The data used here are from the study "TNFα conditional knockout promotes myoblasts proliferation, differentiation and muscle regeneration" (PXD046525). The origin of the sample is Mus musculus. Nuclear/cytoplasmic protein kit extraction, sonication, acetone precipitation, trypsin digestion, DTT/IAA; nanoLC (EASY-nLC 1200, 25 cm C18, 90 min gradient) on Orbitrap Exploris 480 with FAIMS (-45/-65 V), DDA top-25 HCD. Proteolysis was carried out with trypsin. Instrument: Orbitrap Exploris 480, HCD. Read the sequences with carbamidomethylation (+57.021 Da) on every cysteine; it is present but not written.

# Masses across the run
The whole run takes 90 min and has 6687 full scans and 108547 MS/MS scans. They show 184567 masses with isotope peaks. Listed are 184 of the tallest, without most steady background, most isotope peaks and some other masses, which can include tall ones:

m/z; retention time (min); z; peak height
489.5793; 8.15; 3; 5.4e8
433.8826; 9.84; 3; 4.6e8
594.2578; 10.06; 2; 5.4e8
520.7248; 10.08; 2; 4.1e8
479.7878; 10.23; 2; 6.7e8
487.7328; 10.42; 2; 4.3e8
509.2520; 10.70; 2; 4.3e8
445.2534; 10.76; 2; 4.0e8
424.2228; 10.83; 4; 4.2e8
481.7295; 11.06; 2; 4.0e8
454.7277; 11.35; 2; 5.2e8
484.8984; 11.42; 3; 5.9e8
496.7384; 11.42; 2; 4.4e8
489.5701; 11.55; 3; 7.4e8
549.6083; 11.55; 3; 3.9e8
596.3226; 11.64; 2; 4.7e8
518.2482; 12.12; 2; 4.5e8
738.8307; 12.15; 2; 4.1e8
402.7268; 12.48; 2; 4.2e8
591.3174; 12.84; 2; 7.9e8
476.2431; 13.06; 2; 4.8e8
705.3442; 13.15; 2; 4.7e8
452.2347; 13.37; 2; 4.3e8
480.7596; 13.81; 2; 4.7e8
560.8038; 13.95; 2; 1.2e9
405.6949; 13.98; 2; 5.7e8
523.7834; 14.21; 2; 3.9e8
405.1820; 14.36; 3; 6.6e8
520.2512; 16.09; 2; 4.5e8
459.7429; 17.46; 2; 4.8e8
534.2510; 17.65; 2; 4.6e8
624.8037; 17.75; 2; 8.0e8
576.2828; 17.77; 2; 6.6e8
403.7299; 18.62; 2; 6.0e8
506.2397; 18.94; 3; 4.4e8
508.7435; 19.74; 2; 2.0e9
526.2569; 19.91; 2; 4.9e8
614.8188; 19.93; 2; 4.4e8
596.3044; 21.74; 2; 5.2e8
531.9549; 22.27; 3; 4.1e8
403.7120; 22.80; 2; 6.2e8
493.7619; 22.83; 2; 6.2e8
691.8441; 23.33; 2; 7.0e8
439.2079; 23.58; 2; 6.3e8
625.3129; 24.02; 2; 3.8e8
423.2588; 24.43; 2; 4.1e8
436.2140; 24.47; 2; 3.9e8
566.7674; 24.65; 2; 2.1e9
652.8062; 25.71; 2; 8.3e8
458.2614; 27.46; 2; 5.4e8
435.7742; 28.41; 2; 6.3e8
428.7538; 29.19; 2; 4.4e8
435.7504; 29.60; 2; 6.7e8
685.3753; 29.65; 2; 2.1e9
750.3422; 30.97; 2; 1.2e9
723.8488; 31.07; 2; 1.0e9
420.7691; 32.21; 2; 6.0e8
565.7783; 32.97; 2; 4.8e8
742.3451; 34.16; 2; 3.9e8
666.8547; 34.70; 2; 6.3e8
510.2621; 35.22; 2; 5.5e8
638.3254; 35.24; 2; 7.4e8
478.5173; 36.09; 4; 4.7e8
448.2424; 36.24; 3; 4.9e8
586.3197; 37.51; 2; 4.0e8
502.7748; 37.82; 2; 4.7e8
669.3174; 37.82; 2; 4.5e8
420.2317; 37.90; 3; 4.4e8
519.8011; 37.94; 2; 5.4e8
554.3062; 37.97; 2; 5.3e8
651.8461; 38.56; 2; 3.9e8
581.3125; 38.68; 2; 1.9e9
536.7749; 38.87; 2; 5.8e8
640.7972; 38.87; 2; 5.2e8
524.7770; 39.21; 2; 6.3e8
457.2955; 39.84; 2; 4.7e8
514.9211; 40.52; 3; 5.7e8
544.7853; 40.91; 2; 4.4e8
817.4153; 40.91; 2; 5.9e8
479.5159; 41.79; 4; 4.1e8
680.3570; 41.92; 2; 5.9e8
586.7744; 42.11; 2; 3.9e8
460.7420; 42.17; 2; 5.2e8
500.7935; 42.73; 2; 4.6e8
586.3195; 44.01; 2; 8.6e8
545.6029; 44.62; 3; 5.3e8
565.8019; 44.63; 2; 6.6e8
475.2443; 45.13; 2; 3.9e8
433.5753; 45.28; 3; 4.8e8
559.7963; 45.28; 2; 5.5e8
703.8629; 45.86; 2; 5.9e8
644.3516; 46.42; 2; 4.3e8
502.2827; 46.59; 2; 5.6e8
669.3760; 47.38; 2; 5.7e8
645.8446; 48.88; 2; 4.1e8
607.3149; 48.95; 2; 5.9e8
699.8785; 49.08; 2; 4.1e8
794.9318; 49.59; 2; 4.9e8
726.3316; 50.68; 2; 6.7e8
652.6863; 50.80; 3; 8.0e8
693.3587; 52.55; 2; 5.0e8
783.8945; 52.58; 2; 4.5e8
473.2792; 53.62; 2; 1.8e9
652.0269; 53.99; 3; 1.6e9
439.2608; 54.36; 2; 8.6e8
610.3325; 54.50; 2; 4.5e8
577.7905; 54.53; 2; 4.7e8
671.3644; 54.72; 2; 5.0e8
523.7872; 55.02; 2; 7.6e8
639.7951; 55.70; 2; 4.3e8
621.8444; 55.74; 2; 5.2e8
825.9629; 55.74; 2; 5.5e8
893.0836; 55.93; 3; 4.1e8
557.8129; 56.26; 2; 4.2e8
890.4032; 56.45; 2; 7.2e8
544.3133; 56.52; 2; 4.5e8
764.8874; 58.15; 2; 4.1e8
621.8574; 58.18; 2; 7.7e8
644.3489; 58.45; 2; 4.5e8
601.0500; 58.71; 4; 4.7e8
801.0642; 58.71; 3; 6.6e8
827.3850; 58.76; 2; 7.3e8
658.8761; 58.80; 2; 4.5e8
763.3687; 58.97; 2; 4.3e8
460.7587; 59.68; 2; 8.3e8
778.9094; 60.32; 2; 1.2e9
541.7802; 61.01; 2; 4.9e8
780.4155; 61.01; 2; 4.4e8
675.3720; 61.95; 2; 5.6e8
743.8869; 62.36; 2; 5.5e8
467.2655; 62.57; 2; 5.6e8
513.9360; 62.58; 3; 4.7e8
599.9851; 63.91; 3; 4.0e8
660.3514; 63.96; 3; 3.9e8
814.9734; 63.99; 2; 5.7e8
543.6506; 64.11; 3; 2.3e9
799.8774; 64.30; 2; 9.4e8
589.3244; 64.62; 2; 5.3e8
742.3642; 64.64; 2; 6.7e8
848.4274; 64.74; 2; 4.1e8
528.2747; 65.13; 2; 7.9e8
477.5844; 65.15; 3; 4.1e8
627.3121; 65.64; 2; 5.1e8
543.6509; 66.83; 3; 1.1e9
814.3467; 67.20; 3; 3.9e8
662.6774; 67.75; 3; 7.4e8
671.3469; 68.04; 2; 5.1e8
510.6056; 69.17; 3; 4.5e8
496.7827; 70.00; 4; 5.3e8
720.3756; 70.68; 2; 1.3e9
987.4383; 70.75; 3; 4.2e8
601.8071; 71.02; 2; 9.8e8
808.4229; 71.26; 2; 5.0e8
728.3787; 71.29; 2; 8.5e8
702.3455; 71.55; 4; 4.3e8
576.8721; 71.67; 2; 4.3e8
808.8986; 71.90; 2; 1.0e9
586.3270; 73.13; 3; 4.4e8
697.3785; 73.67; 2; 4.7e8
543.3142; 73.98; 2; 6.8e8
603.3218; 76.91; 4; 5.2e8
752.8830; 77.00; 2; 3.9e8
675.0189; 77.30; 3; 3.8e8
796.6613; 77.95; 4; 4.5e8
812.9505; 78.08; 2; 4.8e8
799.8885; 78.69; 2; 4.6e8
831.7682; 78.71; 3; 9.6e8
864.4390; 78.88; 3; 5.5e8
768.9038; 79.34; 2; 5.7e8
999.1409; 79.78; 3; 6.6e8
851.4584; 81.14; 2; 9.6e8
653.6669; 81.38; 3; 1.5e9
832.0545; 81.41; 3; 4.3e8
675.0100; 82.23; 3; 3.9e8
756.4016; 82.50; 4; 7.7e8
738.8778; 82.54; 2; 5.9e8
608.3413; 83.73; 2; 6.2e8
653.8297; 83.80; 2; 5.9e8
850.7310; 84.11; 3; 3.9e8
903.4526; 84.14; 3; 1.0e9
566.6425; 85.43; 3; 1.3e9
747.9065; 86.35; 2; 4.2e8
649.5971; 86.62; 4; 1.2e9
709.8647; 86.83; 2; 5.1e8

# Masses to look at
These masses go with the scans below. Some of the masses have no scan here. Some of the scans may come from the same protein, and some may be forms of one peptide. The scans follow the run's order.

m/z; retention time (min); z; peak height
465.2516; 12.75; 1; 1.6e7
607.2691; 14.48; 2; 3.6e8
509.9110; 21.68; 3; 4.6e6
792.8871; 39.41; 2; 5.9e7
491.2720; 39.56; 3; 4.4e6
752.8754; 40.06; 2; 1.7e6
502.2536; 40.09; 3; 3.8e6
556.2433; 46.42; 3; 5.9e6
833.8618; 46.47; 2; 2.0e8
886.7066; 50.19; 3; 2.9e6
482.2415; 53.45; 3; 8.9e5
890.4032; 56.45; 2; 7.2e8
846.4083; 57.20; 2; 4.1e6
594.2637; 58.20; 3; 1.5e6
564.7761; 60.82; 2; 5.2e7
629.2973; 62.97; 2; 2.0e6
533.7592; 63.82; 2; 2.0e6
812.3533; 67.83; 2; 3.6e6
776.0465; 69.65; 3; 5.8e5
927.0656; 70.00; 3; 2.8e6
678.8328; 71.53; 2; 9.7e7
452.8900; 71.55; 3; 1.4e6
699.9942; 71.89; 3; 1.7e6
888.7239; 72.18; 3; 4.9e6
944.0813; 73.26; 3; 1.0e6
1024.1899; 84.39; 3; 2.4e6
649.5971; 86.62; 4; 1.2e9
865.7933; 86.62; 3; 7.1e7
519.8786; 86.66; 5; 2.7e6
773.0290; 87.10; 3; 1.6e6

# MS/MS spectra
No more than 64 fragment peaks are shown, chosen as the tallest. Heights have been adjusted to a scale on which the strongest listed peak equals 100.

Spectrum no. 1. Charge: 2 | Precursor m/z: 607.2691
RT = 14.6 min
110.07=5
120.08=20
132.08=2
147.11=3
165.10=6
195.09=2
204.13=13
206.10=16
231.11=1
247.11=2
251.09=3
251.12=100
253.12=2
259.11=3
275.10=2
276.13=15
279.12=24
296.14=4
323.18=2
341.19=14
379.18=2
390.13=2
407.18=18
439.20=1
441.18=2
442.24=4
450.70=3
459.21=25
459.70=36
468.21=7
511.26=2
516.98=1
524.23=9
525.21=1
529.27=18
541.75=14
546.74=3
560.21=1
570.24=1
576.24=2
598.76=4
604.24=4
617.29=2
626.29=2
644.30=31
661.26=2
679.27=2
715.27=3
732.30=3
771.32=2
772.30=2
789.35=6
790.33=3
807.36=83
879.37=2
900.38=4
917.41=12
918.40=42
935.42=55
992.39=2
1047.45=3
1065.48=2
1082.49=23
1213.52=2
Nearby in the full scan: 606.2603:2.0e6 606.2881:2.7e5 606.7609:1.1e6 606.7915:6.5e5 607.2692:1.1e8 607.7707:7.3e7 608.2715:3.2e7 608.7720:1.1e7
Peak annotations:
* 110.07 = Imm-H
* 120.08 = Imm-F
* 147.11 = y1+
* 195.09 = internal HG
* 204.13 = y2+
* 251.12 = a2+
* 276.13 = internal FQ
* 279.12 = b2+
* 323.18 = y3-H2O+
* 341.19 = y3+
* 379.18 = a3+
* 407.18 = b3+
* 442.24 = y4+
* 459.21 = y8-H2O++
* 459.70 = y8-NH3++
* 468.21 = y8++
* 511.26 = y5-H2O+
* 525.21 = b9-H2O++
* 529.27 = y5+
* 541.75 = y9++
* 570.24 = b4+
* 598.76 = precursor-NH3++
* 626.29 = y6-H2O+
* 644.30 = y6+
* 772.30 = b6+
* 789.35 = y7-H2O+
* 807.36 = y7+
* 917.41 = y8-H2O+
* 918.40 = y8-NH3+
* 935.42 = y8+
* 992.39 = b8-H2O+
* 1082.49 = y9+
Likeliest peptide: MFQYDSTHGK
Reliability: 0.99
Close rivals: none
Source protein: Glyceraldehyde-3-phosphate dehydrogenase (Gapdh, P16858)

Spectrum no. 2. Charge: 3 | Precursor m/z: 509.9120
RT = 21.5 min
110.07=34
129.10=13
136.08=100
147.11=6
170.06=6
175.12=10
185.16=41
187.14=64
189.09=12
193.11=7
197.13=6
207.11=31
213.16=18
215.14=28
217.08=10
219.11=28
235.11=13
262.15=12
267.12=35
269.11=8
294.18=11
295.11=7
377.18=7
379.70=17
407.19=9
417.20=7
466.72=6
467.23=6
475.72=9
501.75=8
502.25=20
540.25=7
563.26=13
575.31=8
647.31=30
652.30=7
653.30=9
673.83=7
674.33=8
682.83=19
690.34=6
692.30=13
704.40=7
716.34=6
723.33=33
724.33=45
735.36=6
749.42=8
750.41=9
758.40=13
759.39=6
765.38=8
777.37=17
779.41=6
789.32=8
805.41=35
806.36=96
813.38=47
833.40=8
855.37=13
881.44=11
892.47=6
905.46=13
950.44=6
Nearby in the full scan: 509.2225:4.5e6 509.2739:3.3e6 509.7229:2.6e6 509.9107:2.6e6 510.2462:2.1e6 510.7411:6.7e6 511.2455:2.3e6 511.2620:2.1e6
Peak annotations:
* 110.07 = Imm-H
* 136.08 = Imm-Y
* 175.12 = y1+
* 207.11 = a2+
* 235.11 = b2+
* 407.19 = y6++
* 475.72 = y7++
* 540.25 = y8++
* 647.31 = y10++
* 673.83 = y11-H2O++
* 674.33 = y11-H2O++ isotope
* 682.83 = y11++
* 813.38 = y6+
* 950.44 = y7+
Likeliest peptide: YATLEHPFHCPR
Reliability: 0.99
Close rivals: none
Source protein: Frizzled-2 (Fzd2, Q9JIP6)

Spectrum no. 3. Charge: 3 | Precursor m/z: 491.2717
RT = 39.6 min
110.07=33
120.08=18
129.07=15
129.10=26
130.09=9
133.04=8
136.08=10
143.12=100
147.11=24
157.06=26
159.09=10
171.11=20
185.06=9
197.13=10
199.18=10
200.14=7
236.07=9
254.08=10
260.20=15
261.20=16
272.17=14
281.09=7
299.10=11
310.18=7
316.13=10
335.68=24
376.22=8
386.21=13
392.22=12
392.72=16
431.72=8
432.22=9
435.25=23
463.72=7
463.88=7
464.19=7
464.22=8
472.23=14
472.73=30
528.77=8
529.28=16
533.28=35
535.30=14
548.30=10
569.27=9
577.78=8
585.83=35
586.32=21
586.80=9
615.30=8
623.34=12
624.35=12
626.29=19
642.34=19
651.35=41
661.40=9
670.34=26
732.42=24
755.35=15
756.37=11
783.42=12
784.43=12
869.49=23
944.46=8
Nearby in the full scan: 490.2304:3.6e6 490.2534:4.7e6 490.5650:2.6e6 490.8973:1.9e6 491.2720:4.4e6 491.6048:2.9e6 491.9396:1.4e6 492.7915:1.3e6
Peak annotations:
* 110.07 = Imm-H
* 129.10 = y1-H2O+
* 130.09 = y1-NH3+
* 143.12 = a2+
* 147.11 = y1+
* 171.11 = b2+
* 435.25 = y8++
* 535.30 = y10++
* 548.30 = y5+
* 585.83 = y11++
* 642.34 = y12-H2O++
* 651.35 = y12++
* 732.42 = y7+
* 869.49 = y8+
Likeliest peptide: GLMTTVHAITATQK
Reliability: 0.99
Close rivals: none
Source protein: Glyceraldehyde-3-phosphate dehydrogenase (Gapdh, P16858)

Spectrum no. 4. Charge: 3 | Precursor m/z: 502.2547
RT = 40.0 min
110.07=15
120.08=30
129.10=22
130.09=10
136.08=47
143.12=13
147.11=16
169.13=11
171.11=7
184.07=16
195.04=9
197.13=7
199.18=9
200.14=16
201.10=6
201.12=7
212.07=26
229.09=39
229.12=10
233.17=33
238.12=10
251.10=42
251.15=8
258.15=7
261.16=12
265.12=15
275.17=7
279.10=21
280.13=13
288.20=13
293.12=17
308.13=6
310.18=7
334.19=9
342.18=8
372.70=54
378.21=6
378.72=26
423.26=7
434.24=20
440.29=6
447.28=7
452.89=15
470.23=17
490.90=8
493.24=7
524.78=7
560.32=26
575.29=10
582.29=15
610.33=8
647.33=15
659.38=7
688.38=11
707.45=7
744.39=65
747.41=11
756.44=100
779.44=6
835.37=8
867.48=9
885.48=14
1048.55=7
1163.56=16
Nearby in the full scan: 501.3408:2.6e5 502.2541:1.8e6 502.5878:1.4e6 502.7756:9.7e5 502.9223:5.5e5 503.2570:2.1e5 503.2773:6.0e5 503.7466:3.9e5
Peak annotations:
* 110.07 = Imm-H
* 129.10 = y1-H2O+
* 130.09 = y1-NH3+
* 136.08 = Imm-Y
* 147.11 = y1+
* 169.13 = internal PV-CO
* 197.13 = internal PV
* 201.10 = a2+
* 201.12 = internal ID-CO
* 212.07 = b2-NH3+
* 229.09 = b2+
* 229.12 = internal ID
* 251.10 = internal DY-CO
* 251.15 = internal HL
* 265.12 = internal YE-CO
* 279.10 = internal DY
* 293.12 = internal YE
* 310.18 = y2+
* 334.19 = internal PVH
* 342.18 = b3+
* 378.72 = y6++
* 423.26 = y3+
* 434.24 = y7-H2O++
* 447.28 = internal PVHL
* 524.78 = y8++
* 560.32 = y4+
* 582.29 = y9++
* 610.33 = internal PVHLY
* 659.38 = y5+
* 756.44 = y6+
* 867.48 = y7-H2O+
* 885.48 = y7+
* 1048.55 = y8+
* 1163.56 = y9+
Likeliest peptide: NNIDYEPVHLYK
Reliability: 0.99
Close rivals: none
Source protein: 5'-nucleotidase domain-containing protein 3 (Nt5dc3, Q3UHB1)

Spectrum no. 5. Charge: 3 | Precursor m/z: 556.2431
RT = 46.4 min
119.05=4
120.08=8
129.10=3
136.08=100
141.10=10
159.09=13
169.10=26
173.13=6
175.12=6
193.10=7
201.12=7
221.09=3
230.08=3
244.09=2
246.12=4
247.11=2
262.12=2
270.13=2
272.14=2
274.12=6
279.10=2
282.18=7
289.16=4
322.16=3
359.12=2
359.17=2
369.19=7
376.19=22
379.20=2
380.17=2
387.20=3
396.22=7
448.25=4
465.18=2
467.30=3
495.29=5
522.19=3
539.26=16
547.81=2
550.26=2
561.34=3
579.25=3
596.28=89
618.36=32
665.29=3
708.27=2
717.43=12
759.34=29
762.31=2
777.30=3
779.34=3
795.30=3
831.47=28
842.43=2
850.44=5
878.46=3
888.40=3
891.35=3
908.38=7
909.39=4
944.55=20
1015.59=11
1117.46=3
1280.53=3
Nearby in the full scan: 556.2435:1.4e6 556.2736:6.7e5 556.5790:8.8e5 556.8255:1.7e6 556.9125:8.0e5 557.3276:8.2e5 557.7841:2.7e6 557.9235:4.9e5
Peak annotations:
* 136.08 = Imm-Y
* 159.09 = Imm-W
* 173.13 = a2+
* 175.12 = y1+
* 193.10 = internal YG-CO
* 201.12 = b2+
* 221.09 = internal YG
* 230.08 = internal DN
* 244.09 = internal NE
* 246.12 = internal SW-CO
* 270.13 = y4++
* 272.14 = y2-NH3+
* 274.12 = internal SW
* 279.10 = internal YD
* 289.16 = y2+
* 359.12 = internal DNE
* 359.17 = y3-NH3+
* 369.19 = b3-H2O+
* 376.19 = y3+
* 380.17 = y6++
* 387.20 = b3+
* 465.18 = internal WYD
* 522.19 = internal YDNE
* 539.26 = y4+
* 550.26 = b4+
* 579.25 = y5-NH3+
* 596.28 = y5+
* 665.29 = b5+
* 759.34 = y6+
* 762.31 = b6-NH3+
* 779.34 = b6+
* 891.35 = b7-NH3+
* 908.38 = b7+
* 1117.46 = y9+
* 1280.53 = y10+
Likeliest peptide: ISWYDNEYGYSNR
Reliability: 0.99
Close rivals: none
Source protein: Glyceraldehyde-3-phosphate dehydrogenase (Gapdh, P16858)

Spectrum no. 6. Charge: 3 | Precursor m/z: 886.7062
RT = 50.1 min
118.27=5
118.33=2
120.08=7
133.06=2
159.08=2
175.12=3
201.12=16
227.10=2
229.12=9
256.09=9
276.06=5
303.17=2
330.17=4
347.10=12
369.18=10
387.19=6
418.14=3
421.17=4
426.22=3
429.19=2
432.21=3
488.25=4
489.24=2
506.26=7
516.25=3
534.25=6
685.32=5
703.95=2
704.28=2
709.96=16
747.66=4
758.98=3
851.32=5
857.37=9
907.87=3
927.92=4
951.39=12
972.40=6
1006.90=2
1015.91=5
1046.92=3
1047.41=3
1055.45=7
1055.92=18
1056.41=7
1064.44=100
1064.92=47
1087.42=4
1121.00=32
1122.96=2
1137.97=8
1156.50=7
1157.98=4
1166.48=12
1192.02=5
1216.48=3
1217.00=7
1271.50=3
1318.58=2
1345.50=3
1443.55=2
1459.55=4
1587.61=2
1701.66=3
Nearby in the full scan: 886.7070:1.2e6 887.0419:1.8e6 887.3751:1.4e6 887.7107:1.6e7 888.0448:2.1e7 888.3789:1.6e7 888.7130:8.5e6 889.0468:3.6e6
Peak annotations:
* 120.08 = Imm-F
* 175.12 = y1+
* 276.06 = b2+
* 347.10 = b3+
* 418.14 = b4+
* 516.25 = y4-H2O+
* 534.25 = y4+
* 927.92 = y16++
* 1121.00 = y19++
* 1156.50 = y20++
* 1192.02 = y21++
* 1318.58 = y11+
Likeliest peptide: DCAAPCEPARPDGSMFFSQEETR
Reliability: 0.90
Close rivals: none
Source protein: Frizzled-2 (Fzd2, Q9JIP6)

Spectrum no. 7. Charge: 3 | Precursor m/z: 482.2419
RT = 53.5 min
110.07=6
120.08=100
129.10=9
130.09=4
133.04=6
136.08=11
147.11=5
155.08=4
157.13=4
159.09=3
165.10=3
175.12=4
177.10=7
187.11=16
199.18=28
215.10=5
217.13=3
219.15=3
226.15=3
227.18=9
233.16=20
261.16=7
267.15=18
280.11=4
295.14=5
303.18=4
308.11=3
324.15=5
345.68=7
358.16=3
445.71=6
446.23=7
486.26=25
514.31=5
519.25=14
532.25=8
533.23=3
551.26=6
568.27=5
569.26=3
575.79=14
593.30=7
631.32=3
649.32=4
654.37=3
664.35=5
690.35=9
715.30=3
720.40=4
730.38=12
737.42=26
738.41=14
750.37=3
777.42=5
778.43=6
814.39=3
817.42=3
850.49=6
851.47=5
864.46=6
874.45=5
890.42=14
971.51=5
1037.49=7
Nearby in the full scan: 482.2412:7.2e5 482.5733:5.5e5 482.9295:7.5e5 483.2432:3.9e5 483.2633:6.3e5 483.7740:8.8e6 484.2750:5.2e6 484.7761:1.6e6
Peak annotations:
* 120.08 = Imm-F
* 129.10 = y1-H2O+
* 130.09 = y1-NH3+
* 133.04 = Imm-C(cam)
* 147.11 = y1+
* 226.15 = y2-H2O+
* 267.15 = a2+
* 295.14 = b2+
* 445.71 = y7++
* 514.31 = y4+
* 519.25 = y8++
* 575.79 = y9++
* 649.32 = y10++
* 730.38 = y6+
* 890.42 = y7+
* 1037.49 = y8+
Likeliest peptide: FFLFCSENRPK
Reliability: 0.99
Close rivals: none
Source protein: High mobility group protein B2 (Hmgb2, P30681)

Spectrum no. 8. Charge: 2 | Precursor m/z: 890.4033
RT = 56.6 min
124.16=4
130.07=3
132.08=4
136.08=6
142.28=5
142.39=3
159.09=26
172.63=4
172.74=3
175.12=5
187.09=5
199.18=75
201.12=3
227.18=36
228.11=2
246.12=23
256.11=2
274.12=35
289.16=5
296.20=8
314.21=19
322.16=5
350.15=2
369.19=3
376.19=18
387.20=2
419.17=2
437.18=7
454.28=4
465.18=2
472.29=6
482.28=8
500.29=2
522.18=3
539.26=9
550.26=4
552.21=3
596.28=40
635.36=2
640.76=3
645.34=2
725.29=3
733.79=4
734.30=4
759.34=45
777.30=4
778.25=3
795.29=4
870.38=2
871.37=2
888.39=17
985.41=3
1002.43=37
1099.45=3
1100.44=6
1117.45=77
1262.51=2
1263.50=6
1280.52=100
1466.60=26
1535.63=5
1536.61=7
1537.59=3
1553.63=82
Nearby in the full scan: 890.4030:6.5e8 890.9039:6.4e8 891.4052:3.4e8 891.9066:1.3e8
Against scan 5, the neutral mass is about 113.08 Da heavier. Recurring here: that scan's y1+, y2+, y3+, y4+, y5+, y6+, y9+ and y10+. Shifted by that mass: that scan's b2+ to 314.21 (b3+ here), b3+ to 500.29 (b4+ here).
Peak annotations:
* 136.08 = Imm-Y
* 159.09 = Imm-W
* 175.12 = y1+
* 199.18 = a2+
* 201.12 = internal IS
* 227.18 = b2+
* 246.12 = internal SW-CO
* 256.11 = internal SW-H2O
* 274.12 = internal SW
* 289.16 = y2+
* 296.20 = b3-H2O+
* 314.21 = b3+
* 322.16 = internal WY-CO
* 350.15 = internal WY
* 369.19 = internal ISW-H2O
* 376.19 = y3+
* 387.20 = internal ISW
* 419.17 = internal SWY-H2O
* 437.18 = internal SWY
* 465.18 = internal WYD
* 472.29 = a4+
* 482.28 = b4-H2O+
* 500.29 = b4+
* 522.18 = internal YDNE
* 539.26 = y4+
* 550.26 = internal ISWY
* 552.21 = internal SWYD
* 596.28 = y5+
* 640.76 = y10++
* 645.34 = b5-H2O+
* 725.29 = y11-NH3++
* 759.34 = y6+
* 870.38 = y7-H2O+
* 888.39 = y7+
* 985.41 = y8-NH3+
* 1002.43 = y8+
* 1099.45 = y9-H2O+
* 1100.44 = y9-NH3+
* 1117.45 = y9+
* 1262.51 = y10-H2O+
* 1263.50 = y10-NH3+
* 1280.52 = y10+
* 1466.60 = y11+
* 1535.63 = y12-H2O+
* 1536.61 = y12-NH3+
* 1553.63 = y12+
Likeliest peptide: LISWYDNEYGYSNR
Reliability: 0.99
Close rivals: none
Source protein: Glyceraldehyde-3-phosphate dehydrogenase (Gapdh, P16858)

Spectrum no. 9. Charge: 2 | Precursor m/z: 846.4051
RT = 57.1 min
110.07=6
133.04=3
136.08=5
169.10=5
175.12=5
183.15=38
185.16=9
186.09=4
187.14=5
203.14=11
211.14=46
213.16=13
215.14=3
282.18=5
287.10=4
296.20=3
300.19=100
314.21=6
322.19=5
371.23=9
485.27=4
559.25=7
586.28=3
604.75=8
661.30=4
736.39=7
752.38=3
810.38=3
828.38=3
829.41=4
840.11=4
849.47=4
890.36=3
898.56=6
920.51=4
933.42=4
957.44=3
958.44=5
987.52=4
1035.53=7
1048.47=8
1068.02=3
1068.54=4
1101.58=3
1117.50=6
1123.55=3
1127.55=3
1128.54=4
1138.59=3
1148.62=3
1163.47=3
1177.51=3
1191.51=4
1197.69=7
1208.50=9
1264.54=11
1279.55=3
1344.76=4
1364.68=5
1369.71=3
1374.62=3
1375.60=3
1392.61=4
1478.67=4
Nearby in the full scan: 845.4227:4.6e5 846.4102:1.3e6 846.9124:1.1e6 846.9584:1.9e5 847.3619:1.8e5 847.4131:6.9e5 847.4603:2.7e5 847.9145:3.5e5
Peak annotations:
* 133.04 = Imm-C(cam)
* 185.16 = a2+
* 203.14 = y2+
* 213.16 = b2+
* 282.18 = b3-H2O+
* 300.19 = b3+
* 371.23 = y4+
* 485.27 = b5+
* 1048.47 = b10+
* 1208.50 = b11+
* 1374.62 = b13-H2O+
* 1375.60 = b13-NH3+
* 1392.61 = b13+
Likeliest peptide: IVSNASCTTNCLAPLA
Reliability: 0.90
Close rivals: none
Source protein: Glyceraldehyde-3-phosphate dehydrogenase (Gapdh, P16858) (or a close relative)

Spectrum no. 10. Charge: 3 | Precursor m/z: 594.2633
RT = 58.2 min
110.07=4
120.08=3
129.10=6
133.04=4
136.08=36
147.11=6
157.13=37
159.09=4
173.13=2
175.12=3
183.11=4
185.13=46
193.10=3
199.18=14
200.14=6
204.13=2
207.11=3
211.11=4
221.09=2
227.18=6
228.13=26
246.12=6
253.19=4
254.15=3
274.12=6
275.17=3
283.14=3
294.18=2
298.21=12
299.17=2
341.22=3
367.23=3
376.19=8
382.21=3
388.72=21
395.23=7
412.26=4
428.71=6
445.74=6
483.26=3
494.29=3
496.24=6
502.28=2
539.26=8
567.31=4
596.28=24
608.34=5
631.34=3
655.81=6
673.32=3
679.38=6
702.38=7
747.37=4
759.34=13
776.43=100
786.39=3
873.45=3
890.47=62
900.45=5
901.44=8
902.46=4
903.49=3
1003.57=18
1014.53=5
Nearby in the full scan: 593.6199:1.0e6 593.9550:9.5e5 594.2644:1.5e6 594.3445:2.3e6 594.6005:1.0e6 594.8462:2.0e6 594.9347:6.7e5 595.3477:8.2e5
Compared with scan 8, the neutral mass is about 0.98 Da heavier. The peaks in common include that scan's b2+, y1+, y3+, y4+, y5+ and y6+.
Peak annotations:
* 136.08 = Imm-Y
* 159.09 = Imm-W
* 175.12 = y1+
* 199.18 = a2+
* 227.18 = b2+
* 376.19 = y3+
* 539.26 = y4+
* 596.28 = y5+
* 759.34 = y6+
Likeliest peptide: LISWYDN[Deamidated]EYGYSNR
Reliability: 0.60
Close rivals: none
Source protein: Glyceraldehyde-3-phosphate dehydrogenase (Gapdh, P16858), if the peptide is right

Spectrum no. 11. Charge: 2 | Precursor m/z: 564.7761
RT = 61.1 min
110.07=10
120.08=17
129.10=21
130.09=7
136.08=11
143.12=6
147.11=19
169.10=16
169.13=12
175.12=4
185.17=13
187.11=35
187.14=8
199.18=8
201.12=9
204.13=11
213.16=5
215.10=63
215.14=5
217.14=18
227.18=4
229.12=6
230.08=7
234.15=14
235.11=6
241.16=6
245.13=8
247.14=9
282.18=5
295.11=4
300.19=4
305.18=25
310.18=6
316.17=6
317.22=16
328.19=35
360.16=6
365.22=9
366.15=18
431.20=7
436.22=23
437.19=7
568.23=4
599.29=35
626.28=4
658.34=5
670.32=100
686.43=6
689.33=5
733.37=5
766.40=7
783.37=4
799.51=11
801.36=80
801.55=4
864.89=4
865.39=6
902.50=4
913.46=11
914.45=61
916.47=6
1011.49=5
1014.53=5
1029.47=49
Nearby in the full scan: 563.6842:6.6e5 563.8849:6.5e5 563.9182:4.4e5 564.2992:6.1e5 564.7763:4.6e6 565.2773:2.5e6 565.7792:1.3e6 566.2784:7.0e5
Peak annotations:
* 129.10 = y1-H2O+
* 130.09 = y1-NH3+
* 136.08 = Imm-Y
* 147.11 = y1+
* 187.11 = a2+
* 201.12 = internal DL-CO
* 215.10 = b2+
* 217.14 = internal LM-CO
* 229.12 = internal DL
* 234.15 = y2+
* 245.13 = internal LM
* 295.11 = internal YM
* 300.19 = a3+
* 305.18 = y3+
* 310.18 = b3-H2O+
* 316.17 = internal LMA
* 328.19 = b3+
* 360.16 = internal DLM
* 366.15 = internal MAY
* 431.20 = internal DLMA
* 436.22 = y4+
* 599.29 = y5+
* 670.32 = y6+
* 801.36 = y7+
* 914.45 = y8+
* 1029.47 = y9+
Likeliest peptide: VDLMAYMASK
Reliability: 0.99
Close rivals: none
Source protein: Glyceraldehyde-3-phosphate dehydrogenase (Gapdh, P16858)

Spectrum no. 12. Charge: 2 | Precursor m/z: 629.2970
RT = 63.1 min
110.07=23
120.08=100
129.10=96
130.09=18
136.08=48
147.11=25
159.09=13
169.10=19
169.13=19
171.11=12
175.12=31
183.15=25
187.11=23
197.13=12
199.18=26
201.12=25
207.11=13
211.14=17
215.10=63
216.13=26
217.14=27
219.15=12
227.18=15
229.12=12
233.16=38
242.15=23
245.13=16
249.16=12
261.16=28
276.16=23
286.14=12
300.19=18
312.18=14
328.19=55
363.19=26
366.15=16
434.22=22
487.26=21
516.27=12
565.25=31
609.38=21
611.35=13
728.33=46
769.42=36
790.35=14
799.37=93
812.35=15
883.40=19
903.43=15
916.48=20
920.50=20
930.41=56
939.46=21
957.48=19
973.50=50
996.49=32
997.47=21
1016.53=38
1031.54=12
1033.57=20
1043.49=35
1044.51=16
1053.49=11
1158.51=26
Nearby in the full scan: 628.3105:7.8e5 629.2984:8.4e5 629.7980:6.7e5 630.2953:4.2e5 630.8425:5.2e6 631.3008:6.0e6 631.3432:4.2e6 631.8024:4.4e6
Compared with scan 11, the neutral mass is about 129.04 Da heavier. The peaks in common include scan 11's b2+ and b3+. Moved by the same mass: scan 11's y1+ to 276.16 (y2+ here), y2+ to 363.19 (y3+ here), y3+ to 434.22 (y4+ here), y5+ to 728.33 (y6+ here), y6+ to 799.37 (y7+ here).
Peak annotations:
* 136.08 = Imm-Y
* 187.11 = a2+
* 215.10 = b2+
* 276.16 = y2+
* 300.19 = a3+
* 328.19 = b3+
* 363.19 = y3+
* 366.15 = internal MAY
* 434.22 = y4+
* 728.33 = y6+
* 799.37 = y7+
* 930.41 = y8+
* 1043.49 = y9+
* 1158.51 = y10+
Likeliest peptide: VDLMAYMASKE
Reliability: 0.99
Close rivals: none
Source protein: Glyceraldehyde-3-phosphate dehydrogenase (Gapdh, P16858)

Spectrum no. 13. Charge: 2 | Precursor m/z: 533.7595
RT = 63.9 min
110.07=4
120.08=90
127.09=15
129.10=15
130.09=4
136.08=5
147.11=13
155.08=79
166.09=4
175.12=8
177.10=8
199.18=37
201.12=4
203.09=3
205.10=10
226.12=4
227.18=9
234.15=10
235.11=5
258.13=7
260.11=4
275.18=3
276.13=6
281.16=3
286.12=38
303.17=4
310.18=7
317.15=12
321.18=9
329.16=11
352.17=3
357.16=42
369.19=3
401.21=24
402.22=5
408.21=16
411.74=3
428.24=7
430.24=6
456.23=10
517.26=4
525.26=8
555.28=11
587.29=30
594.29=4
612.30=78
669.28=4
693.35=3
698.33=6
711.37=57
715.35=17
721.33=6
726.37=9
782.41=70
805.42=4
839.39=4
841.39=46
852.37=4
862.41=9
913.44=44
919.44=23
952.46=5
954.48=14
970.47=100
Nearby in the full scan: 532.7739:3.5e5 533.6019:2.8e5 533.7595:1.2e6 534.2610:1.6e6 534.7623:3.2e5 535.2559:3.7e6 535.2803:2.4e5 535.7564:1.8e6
Peak annotations:
* 120.08 = Imm-F
* 175.12 = y1+
* 177.10 = a2+
* 205.10 = b2+
* 352.17 = b3+
* 401.21 = y3+
* 587.29 = y4+
* 698.33 = y5-NH3+
* 715.35 = y5+
* 862.41 = y6+
* 919.44 = y7+
Likeliest peptide: FGFQWPER
Reliability: 0.99
Close rivals: none
Source protein: Frizzled-2 (Fzd2, Q9JIP6) (or a close relative)

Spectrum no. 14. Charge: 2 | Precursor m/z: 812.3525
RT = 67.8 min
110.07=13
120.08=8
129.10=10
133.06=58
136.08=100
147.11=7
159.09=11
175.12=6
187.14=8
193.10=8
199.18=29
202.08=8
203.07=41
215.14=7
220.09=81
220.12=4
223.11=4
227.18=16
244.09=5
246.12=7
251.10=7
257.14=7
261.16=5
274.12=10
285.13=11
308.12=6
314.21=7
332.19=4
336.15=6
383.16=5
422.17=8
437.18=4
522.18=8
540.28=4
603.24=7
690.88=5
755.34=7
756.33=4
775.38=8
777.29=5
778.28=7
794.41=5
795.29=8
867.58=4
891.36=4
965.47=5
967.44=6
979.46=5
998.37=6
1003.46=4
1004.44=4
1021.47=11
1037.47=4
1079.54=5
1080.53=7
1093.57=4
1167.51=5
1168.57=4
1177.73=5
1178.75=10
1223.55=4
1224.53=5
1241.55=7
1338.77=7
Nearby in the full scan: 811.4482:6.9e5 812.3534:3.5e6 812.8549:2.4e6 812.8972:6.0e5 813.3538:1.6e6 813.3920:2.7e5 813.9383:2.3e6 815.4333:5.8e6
Against scan 8, this peptide measures about 156.10 Da lighter. Recurring here: that scan's b2+ and b3+. Moved by the same mass: that scan's y2+ to 133.06 (y1+ here), y3+ to 220.09 (y2+ here), y4+ to 383.16 (y3+ here), y6+ to 603.24 (y5+ here).
Peak annotations:
* 133.06 = y1+
* 136.08 = Imm-Y
* 159.09 = Imm-W
* 199.18 = a2+
* 202.08 = y2-H2O+
* 203.07 = y2-NH3+
* 220.09 = y2+
* 223.11 = internal YS-CO
* 227.18 = b2+
* 244.09 = internal NE
* 246.12 = internal SW-CO
* 251.10 = internal YS
* 274.12 = internal SW
* 308.12 = internal GYS
* 314.21 = b3+
* 383.16 = y3+
* 422.17 = y4-H2O+
* 522.18 = internal YDNE
* 603.24 = y5+
* 1003.46 = b8-H2O+
* 1004.44 = b8-NH3+
* 1021.47 = b8+
* 1167.51 = b9-NH3+
* 1224.53 = b10-NH3+
* 1241.55 = b10+
Likeliest peptide: LISWYDNEYGYSN
Reliability: 0.99
Close rivals: none
Source protein: Glyceraldehyde-3-phosphate dehydrogenase (Gapdh, P16858)

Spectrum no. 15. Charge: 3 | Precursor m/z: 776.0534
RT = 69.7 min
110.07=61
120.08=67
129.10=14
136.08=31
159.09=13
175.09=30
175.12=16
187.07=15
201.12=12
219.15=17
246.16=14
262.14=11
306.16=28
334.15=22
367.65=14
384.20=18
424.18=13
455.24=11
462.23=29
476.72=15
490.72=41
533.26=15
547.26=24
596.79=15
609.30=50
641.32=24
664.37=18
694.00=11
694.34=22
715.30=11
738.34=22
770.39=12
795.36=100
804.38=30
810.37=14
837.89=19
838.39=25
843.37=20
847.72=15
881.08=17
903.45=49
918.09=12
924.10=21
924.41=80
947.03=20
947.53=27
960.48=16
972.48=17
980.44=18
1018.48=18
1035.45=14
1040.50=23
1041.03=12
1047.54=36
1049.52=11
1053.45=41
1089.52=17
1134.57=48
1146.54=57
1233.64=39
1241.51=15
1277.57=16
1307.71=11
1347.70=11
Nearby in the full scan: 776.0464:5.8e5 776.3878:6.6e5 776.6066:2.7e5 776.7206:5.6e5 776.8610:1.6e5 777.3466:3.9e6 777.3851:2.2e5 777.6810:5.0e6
Peak annotations:
* 110.07 = Imm-H
* 120.08 = Imm-F
* 129.10 = y1-H2O+
* 219.15 = a2+
* 262.14 = y2+
* 384.20 = b3+
* 490.72 = b8++
* 547.26 = b9++
* 596.79 = b10++
* 694.00 = y18+++
* 694.34 = y18+++ isotope
* 715.30 = b6+
* 843.37 = b7+
* 1040.50 = y18++
* 1047.54 = y9+
* 1134.57 = y10+
* 1233.64 = y11+
Likeliest peptide: FVHSEN[Deamidated]QHLVSPEALDFLDK
Reliability: 0.85
Close rivals: none
Source protein: Casein kinase II subunit alpha (Csnk2a1, Q60737)

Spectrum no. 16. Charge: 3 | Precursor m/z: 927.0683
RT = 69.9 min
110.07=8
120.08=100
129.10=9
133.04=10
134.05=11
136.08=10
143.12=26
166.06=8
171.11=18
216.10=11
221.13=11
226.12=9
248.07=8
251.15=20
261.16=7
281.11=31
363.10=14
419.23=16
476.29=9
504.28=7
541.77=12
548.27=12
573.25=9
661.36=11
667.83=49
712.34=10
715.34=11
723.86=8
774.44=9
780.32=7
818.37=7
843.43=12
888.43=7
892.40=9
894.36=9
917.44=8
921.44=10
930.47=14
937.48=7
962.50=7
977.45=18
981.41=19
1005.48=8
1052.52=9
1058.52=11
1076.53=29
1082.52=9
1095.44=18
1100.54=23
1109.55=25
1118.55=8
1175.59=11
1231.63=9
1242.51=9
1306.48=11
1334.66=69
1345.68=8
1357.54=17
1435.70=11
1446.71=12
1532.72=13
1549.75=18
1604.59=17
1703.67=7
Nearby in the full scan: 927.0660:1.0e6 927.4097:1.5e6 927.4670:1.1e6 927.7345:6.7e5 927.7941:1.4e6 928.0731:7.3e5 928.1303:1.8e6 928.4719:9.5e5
Peak annotations:
* 110.07 = Imm-H
* 120.08 = Imm-F
* 133.04 = Imm-C(cam)
* 134.05 = y1+
* 136.08 = Imm-Y
* 143.12 = a2+
* 171.11 = b2+
* 248.07 = internal SC
* 281.11 = y2+
* 363.10 = internal SCD
* 476.29 = a5+
* 504.28 = b5+
* 780.32 = y7+
* 894.36 = y8+
* 977.45 = b9+
* 981.41 = y9+
* 1058.52 = b10-H2O+
* 1076.53 = b10+
* 1095.44 = y10+
* 1175.59 = b11+
* 1242.51 = y11+
* 1357.54 = y12+
* 1604.59 = y14+
* 1703.67 = y15+
Likeliest peptide: GILGYTEDQVVSCDFNSNSHSSTFD
Reliability: 0.99
Close rivals: none
Source protein: Glyceraldehyde-3-phosphate dehydrogenase (Gapdh, P16858)

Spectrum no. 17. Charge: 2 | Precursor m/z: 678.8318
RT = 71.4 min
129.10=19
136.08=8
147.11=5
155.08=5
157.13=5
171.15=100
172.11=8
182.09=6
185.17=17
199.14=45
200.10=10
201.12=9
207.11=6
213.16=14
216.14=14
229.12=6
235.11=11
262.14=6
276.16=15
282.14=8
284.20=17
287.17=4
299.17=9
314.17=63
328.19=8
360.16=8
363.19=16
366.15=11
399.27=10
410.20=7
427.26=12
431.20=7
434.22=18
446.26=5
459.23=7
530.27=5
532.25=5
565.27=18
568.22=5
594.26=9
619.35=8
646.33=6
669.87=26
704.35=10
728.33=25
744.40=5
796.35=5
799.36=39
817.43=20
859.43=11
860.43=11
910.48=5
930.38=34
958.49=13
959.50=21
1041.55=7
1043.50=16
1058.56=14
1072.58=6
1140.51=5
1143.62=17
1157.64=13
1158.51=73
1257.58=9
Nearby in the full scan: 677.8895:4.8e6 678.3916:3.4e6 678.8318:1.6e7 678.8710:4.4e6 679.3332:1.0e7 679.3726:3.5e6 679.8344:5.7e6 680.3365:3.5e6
Against scan 12, this peptide measures about 99.07 Da heavier. The peaks in common include scan 12's y2+, y3+, y4+, y6+, y7+, y9+ and y10+. Moved by the same mass: that scan's b2+ to 314.17 (b3+ here), b3+ to 427.26 (b4+ here).
Peak annotations:
* 136.08 = Imm-Y
* 171.15 = a2+
* 199.14 = b2+
* 201.12 = internal DL-CO
* 207.11 = internal AY-CO
* 216.14 = internal SK
* 229.12 = internal DL
* 235.11 = internal AY
* 276.16 = y2+
* 287.17 = internal ASK
* 314.17 = b3+
* 328.19 = internal VDL
* 360.16 = internal DLM
* 363.19 = y3+
* 366.15 = internal MAY
* 427.26 = b4+
* 431.20 = internal DLMA
* 434.22 = y4+
* 459.23 = internal VDLM
* 565.27 = y5+
* 728.33 = y6+
* 799.36 = y7+
* 1043.50 = y9+
* 1140.51 = y10-H2O+
* 1158.51 = y10+
* 1257.58 = y11+
Likeliest peptide: VVDLMAYMASKE
Reliability: 0.99
Close rivals: none
Source protein: Glyceraldehyde-3-phosphate dehydrogenase (Gapdh, P16858)
Probable co-eluting peptide: LVAIVDVIDQNR (2+), giving b2+ 213.16, b3+ 284.20, y4+ 532.25, y6+ 744.40, y7+ 859.43

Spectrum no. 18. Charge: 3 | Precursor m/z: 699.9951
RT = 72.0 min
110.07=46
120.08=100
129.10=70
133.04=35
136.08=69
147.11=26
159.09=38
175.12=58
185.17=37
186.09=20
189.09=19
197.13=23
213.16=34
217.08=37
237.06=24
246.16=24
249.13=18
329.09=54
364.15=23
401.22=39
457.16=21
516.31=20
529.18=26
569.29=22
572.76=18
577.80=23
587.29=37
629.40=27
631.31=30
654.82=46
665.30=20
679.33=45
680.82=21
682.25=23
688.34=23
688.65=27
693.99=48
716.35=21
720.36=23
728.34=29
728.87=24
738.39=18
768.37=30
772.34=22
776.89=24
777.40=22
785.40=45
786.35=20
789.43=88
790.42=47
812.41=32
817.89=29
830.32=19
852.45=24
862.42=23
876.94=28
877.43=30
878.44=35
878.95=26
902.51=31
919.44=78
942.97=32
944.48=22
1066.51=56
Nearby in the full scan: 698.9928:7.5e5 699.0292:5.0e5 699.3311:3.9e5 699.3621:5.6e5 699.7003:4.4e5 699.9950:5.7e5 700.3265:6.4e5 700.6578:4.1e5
Against scan 13, the neutral mass is about 1031.46 Da heavier. Shared peaks include scan 13's y1+, y3+, y4+, y6+ and y7+.
Peak annotations:
* 120.08 = Imm-F
* 133.04 = Imm-C(cam)
* 159.09 = Imm-W
* 175.12 = y1+
* 186.09 = b2+
* 329.09 = b3-NH3+
* 401.22 = y3+
* 457.16 = b4-H2O+
* 529.18 = b5-NH3+
* 569.29 = y4-H2O+
* 587.29 = y4+
* 654.82 = y10++
* 693.99 = precursor-H2O+++
* 720.36 = y11++
* 768.37 = y12-NH3++
* 776.89 = y12++
* 812.41 = y13++
* 862.42 = y6+
* 876.94 = y14++
* 919.44 = y7+
* 1066.51 = y8+
Likeliest peptide: QGCEALMNKFGFQWPER
Reliability: 0.99
Close rivals: none
Source protein: Frizzled-2 (Fzd2, Q9JIP6) (or a close relative)

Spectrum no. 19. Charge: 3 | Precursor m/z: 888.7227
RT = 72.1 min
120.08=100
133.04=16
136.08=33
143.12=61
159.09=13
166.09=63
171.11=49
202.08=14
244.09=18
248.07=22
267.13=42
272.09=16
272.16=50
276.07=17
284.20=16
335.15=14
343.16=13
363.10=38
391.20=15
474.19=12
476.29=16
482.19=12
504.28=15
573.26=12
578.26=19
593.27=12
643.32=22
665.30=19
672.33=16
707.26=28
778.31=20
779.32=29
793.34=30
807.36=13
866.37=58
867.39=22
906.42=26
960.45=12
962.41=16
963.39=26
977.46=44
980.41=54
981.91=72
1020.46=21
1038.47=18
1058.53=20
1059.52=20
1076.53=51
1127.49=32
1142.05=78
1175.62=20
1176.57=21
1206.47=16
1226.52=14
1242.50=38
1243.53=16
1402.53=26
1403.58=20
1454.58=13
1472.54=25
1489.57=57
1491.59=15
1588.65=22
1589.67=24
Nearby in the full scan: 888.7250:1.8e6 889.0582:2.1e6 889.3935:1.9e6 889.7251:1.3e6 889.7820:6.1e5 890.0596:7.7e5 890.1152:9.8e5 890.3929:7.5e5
Compared with scan 16, this peptide measures about 115.04 Da lighter. The peaks in common include that scan's b2+, b5+, b9+, b10+ and b11+. Moved by the same mass: scan 16's y8+ to 779.32 (y7+ here), y9+ to 866.37 (y8+ here), y10+ to 980.41 (y9+ here), y11+ to 1127.49 (y10+ here), y12+ to 1242.50 (y11+ here).
Peak annotations:
* 120.08 = Imm-F
* 133.04 = Imm-C(cam)
* 136.08 = Imm-Y
* 143.12 = a2+
* 166.09 = y1+
* 171.11 = b2+
* 202.08 = internal NS
* 244.09 = internal DQ
* 248.07 = internal SC
* 267.13 = y2+
* 276.07 = internal CD
* 284.20 = b3+
* 343.16 = internal DQV
* 363.10 = internal SCD
* 474.19 = internal TEDQ
* 476.29 = a5+
* 482.19 = y9-NH3++
* 504.28 = b5+
* 578.26 = y5+
* 665.30 = y6+
* 779.32 = y7+
* 866.37 = y8+
* 960.45 = b9-NH3+
* 962.41 = y9-H2O+
* 963.39 = y9-NH3+
* 977.46 = b9+
* 980.41 = y9+
* 1058.53 = b10-H2O+
* 1076.53 = b10+
* 1127.49 = y10+
* 1175.62 = b11+
* 1242.50 = y11+
* 1402.53 = y12+
* 1472.54 = y13-NH3+
* 1489.57 = y13+
* 1588.65 = y14+
Likeliest peptide: GILGYTEDQVVSCDFNSNSHSSTF
Reliability: 0.99
Close rivals: none
Source protein: Glyceraldehyde-3-phosphate dehydrogenase (Gapdh, P16858)

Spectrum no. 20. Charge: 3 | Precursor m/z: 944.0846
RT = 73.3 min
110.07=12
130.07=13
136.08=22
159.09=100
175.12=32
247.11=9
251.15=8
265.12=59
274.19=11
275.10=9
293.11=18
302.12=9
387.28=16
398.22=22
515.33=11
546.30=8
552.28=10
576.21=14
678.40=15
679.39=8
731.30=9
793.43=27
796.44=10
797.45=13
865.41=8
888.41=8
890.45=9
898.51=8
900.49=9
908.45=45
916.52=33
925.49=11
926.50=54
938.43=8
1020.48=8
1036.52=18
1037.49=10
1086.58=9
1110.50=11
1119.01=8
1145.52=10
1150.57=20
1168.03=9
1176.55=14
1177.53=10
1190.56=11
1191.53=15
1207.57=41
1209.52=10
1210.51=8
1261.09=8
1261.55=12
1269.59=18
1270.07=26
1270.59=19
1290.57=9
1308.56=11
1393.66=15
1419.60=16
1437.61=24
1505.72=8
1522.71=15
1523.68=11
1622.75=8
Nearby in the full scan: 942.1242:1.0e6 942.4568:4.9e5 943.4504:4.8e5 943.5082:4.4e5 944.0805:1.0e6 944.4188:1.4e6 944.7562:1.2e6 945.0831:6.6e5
Peak annotations:
* 110.07 = Imm-H
* 136.08 = Imm-Y
* 159.09 = Imm-W
* 175.12 = y1+
* 265.12 = a2+
* 274.19 = y2+
* 275.10 = b2-H2O+
* 293.11 = b2+
* 302.12 = internal WD
* 387.28 = y3+
* 515.33 = y4+
* 576.21 = b4-H2O+
* 678.40 = y5+
* 793.43 = y6+
* 890.45 = y7-H2O+
* 908.45 = y7+
* 938.43 = precursor-NH3+++
* 1036.52 = y8+
* 1037.49 = y17++
* 1110.50 = y18-NH3++
* 1119.01 = y18++
* 1150.57 = y9+
* 1168.03 = y19-NH3++
* 1176.55 = y19++
* 1190.56 = y10-NH3+
* 1207.57 = y10+
* 1269.59 = y20++
* 1290.57 = b10-H2O+
* 1308.56 = b10+
* 1393.66 = y11+
* 1419.60 = b11-H2O+
* 1437.61 = b11+
* 1522.71 = y12+
Likeliest peptide: EYWDYESHVVEWGNQDDYQLVR
Reliability: 0.99
Close rivals: none
Source protein: Casein kinase II subunit alpha (Csnk2a1, Q60737)

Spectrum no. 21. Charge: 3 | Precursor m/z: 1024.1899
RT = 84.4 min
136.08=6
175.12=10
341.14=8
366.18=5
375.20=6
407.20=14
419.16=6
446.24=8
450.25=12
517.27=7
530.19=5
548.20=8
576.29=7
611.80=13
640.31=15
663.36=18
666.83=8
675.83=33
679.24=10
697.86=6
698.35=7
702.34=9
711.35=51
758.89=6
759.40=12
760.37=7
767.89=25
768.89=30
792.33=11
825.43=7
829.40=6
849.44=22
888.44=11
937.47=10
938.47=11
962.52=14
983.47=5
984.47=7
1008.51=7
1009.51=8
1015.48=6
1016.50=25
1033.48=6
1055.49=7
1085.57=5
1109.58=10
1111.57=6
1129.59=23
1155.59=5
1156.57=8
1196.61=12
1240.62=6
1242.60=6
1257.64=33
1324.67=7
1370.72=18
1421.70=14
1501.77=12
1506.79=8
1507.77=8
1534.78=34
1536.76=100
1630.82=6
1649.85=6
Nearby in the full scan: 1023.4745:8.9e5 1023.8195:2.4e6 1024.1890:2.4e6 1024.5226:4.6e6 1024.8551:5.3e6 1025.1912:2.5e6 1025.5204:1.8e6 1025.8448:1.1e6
Peak annotations:
* 136.08 = Imm-Y
* 175.12 = y1+
* 341.14 = internal PDQ
* 366.18 = internal PGPGG
* 407.20 = b3+
* 450.25 = y3+
* 576.29 = b13++
* 611.80 = b14++
* 640.31 = b15++
* 663.36 = y5+
* 666.83 = b16-H2O++
* 675.83 = b16++
* 702.34 = b17-H2O++
* 711.35 = b17++
* 758.89 = b18-H2O++
* 760.37 = y12-NH3++
* 767.89 = b18++
* 768.89 = y12++
* 825.43 = y13++
* 829.40 = b9+
* 849.44 = y6+
* 962.52 = y7+
* 983.47 = b11+
* 984.47 = b11+ isotope
* 1109.58 = y8+
* 1111.57 = b24++
* 1196.61 = y9+
* 1421.70 = b17+
* 1506.79 = a18+
* 1534.78 = b18+
* 1536.76 = y12+
* 1649.85 = y13+
Likeliest peptide: SYRPGPGGGPGPAAGAALPDQSFLWNVFQR
Reliability: 0.90
Close rivals: none
Source protein: Programmed cell death protein 6 (Pdcd6, P12815)

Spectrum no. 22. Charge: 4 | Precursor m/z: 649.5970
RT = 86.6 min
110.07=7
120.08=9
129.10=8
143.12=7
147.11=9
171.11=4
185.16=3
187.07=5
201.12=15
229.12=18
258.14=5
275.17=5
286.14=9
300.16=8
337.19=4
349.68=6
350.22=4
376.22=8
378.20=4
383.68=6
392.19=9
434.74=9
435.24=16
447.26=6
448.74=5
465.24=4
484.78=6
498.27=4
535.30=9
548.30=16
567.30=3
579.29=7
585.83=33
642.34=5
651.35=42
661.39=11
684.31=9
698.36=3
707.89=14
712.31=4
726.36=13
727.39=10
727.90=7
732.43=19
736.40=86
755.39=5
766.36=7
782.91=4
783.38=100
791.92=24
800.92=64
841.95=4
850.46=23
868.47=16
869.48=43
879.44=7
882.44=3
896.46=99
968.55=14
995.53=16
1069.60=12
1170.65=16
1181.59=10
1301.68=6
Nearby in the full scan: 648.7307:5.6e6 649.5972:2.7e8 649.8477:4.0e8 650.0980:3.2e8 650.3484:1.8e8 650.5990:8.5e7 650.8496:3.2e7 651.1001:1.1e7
Against scan 3, this peptide measures about 1123.57 Da heavier. The peaks in common include that scan's y1+, y5+, y7+, y8+, y8++, y10++, y11++ and y12++.
Peak annotations:
* 110.07 = Imm-H
* 120.08 = Imm-F
* 129.10 = y1-H2O+
* 143.12 = internal GI-CO
* 147.11 = y1+
* 171.11 = internal GI
* 185.16 = a2+
* 187.07 = internal EG
* 201.12 = internal TV
* 229.12 = internal VE
* 258.14 = y2-NH3+
* 275.17 = y2+
* 286.14 = internal VEG
* 300.16 = internal EGL
* 350.22 = b3+
* 376.22 = y3+
* 383.68 = b7-NH3++
* 392.19 = b7++
* 435.24 = y8++
* 447.26 = y4+
* 448.74 = b8++
* 465.24 = b4+
* 484.78 = y9++
* 498.27 = b9++
* 535.30 = y10++
* 548.30 = y5+
* 567.30 = y16+++
* 579.29 = b5+
* 585.83 = y11++
* 642.34 = y12-H2O++
* 651.35 = y12++
* 661.39 = y6+
* 698.36 = a6+
* 707.89 = y13++
* 726.36 = b6+
* 732.43 = y7+
* 736.40 = y14++
* 755.39 = a7+
* 766.36 = b7-NH3+
* 783.38 = b7+
* 791.92 = y15-H2O++
* 800.92 = y15++
* 841.95 = y16-NH3++
* 850.46 = y16++
* 868.47 = a8+
* 869.48 = y8+
* 879.44 = b8-NH3+
* 896.46 = b8+
* 968.55 = y9+
* 995.53 = b9+
* 1069.60 = y10+
* 1170.65 = y11+
* 1181.59 = b11+
* 1301.68 = y12+
Likeliest peptide: VIHDNFGIVEGLMTTVHAITATQK
Reliability: 0.99
Close rivals: none
Source protein: Glyceraldehyde-3-phosphate dehydrogenase (Gapdh, P16858)

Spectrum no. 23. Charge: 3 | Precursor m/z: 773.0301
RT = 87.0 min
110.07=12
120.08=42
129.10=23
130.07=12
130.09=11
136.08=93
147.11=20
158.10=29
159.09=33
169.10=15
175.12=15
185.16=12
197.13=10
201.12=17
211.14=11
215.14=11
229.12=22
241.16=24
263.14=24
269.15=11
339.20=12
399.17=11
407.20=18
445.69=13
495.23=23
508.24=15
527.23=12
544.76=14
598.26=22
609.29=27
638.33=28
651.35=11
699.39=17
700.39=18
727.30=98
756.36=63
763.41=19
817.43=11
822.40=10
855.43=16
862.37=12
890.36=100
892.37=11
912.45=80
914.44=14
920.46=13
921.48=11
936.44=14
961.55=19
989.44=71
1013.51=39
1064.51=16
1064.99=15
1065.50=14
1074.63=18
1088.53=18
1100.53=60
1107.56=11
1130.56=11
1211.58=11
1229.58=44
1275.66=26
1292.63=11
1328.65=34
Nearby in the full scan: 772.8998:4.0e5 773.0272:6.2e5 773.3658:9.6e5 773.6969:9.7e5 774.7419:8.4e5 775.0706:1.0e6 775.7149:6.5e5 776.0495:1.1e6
Peak annotations:
* 120.08 = Imm-F
* 129.10 = y1-H2O+
* 130.07 = y2-NH3++
* 130.09 = y1-NH3+
* 136.08 = Imm-Y
* 147.11 = y1+
* 159.09 = Imm-W
* 201.12 = internal VE-CO
* 229.12 = internal VE
* 263.14 = internal YV
* 399.17 = b3+
* 407.20 = y3+
* 508.24 = y4+
* 527.23 = b5+
* 598.26 = b6+
* 609.29 = y5+
* 727.30 = b7+
* 756.36 = y6+
* 855.43 = y7+
* 862.37 = a8+
* 890.36 = b8+
* 912.45 = y8+
* 989.44 = b9+
* 1013.51 = y9+
* 1100.53 = y10+
* 1211.58 = y11-H2O+
* 1229.58 = y11+
* 1328.65 = y12+
Likeliest peptide: [Delta:H(2)C(2)]-WGEAGAEYVVESTGVFTTMEK
Reliability: 0.80
Close rivals: none
Source protein: Glyceraldehyde-3-phosphate dehydrogenase (Gapdh, P16858), if the peptide is right

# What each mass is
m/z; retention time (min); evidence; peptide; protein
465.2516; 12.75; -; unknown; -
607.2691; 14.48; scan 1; MFQYDSTHGK; Gapdh
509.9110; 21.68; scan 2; YATLEHPFHCPR; Fzd2
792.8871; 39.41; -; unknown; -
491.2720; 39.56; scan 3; GLMTTVHAITATQK; Gapdh
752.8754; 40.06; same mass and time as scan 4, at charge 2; NNIDYEPVHLYK; Nt5dc3
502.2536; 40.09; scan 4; NNIDYEPVHLYK; Nt5dc3
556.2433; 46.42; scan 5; ISWYDNEYGYSNR; Gapdh
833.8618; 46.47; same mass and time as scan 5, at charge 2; ISWYDNEYGYSNR; Gapdh
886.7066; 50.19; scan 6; DCAAPCEPARPDGSMFFSQEETR; Fzd2
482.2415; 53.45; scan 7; FFLFCSENRPK; Hmgb2
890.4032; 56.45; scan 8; LISWYDNEYGYSNR; Gapdh
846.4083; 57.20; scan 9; IVSNASCTTNCLAPLA; Gapdh (or a close relative)
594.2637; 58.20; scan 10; LISWYDN[Deamidated]EYGYSNR (uncertain); Gapdh, if the peptide is right
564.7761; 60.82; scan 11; VDLMAYMASK; Gapdh
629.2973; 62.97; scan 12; VDLMAYMASKE; Gapdh
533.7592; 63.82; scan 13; FGFQWPER; Fzd2 (or a close relative)
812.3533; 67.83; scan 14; LISWYDNEYGYSN; Gapdh
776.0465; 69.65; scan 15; FVHSEN[Deamidated]QHLVSPEALDFLDK; Csnk2a1
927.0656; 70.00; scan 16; GILGYTEDQVVSCDFNSNSHSSTFD; Gapdh
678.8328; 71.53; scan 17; VVDLMAYMASKE; Gapdh
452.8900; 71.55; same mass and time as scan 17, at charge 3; VVDLMAYMASKE; Gapdh
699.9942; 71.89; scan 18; QGCEALMNKFGFQWPER; Fzd2 (or a close relative)
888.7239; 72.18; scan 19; GILGYTEDQVVSCDFNSNSHSSTF; Gapdh
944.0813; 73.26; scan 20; EYWDYESHVVEWGNQDDYQLVR; Csnk2a1
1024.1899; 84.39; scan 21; SYRPGPGGGPGPAAGAALPDQSFLWNVFQR; Pdcd6
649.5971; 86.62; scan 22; VIHDNFGIVEGLMTTVHAITATQK; Gapdh
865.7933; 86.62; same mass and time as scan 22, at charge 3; VIHDNFGIVEGLMTTVHAITATQK; Gapdh
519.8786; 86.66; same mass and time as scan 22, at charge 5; VIHDNFGIVEGLMTTVHAITATQK; Gapdh
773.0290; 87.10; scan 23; [Delta:H(2)C(2)]-WGEAGAEYVVESTGVFTTMEK (uncertain); Gapdh, if the peptide is right

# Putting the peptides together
- Scans 1, 3, 5, 8, 9, 11, 12, 14, 16, 17, 19 and 22: 12 peptides of Glyceraldehyde-3-phosphate dehydrogenase (Gapdh, P16858). These scans cover residues 44-53, 144-159, 161-184, 270-294 and 308-333 of its 333 residues. 1 of the peptides could also come from a close relative. Scans 10 and 23 may belong here too.
- Scans 2, 6, 13 and 18: 4 peptides of Frizzled-2 (Fzd2, Q9JIP6). These scans cover residues 124-140, 197-208 and 225-247 of its 570 residues. 2 of the peptides could also come from a close relative.
- Scans 15 and 20: 2 peptides of Casein kinase II subunit alpha (Csnk2a1, Q60737). These scans cover residues 22-43 and 284-303 of its 391 residues.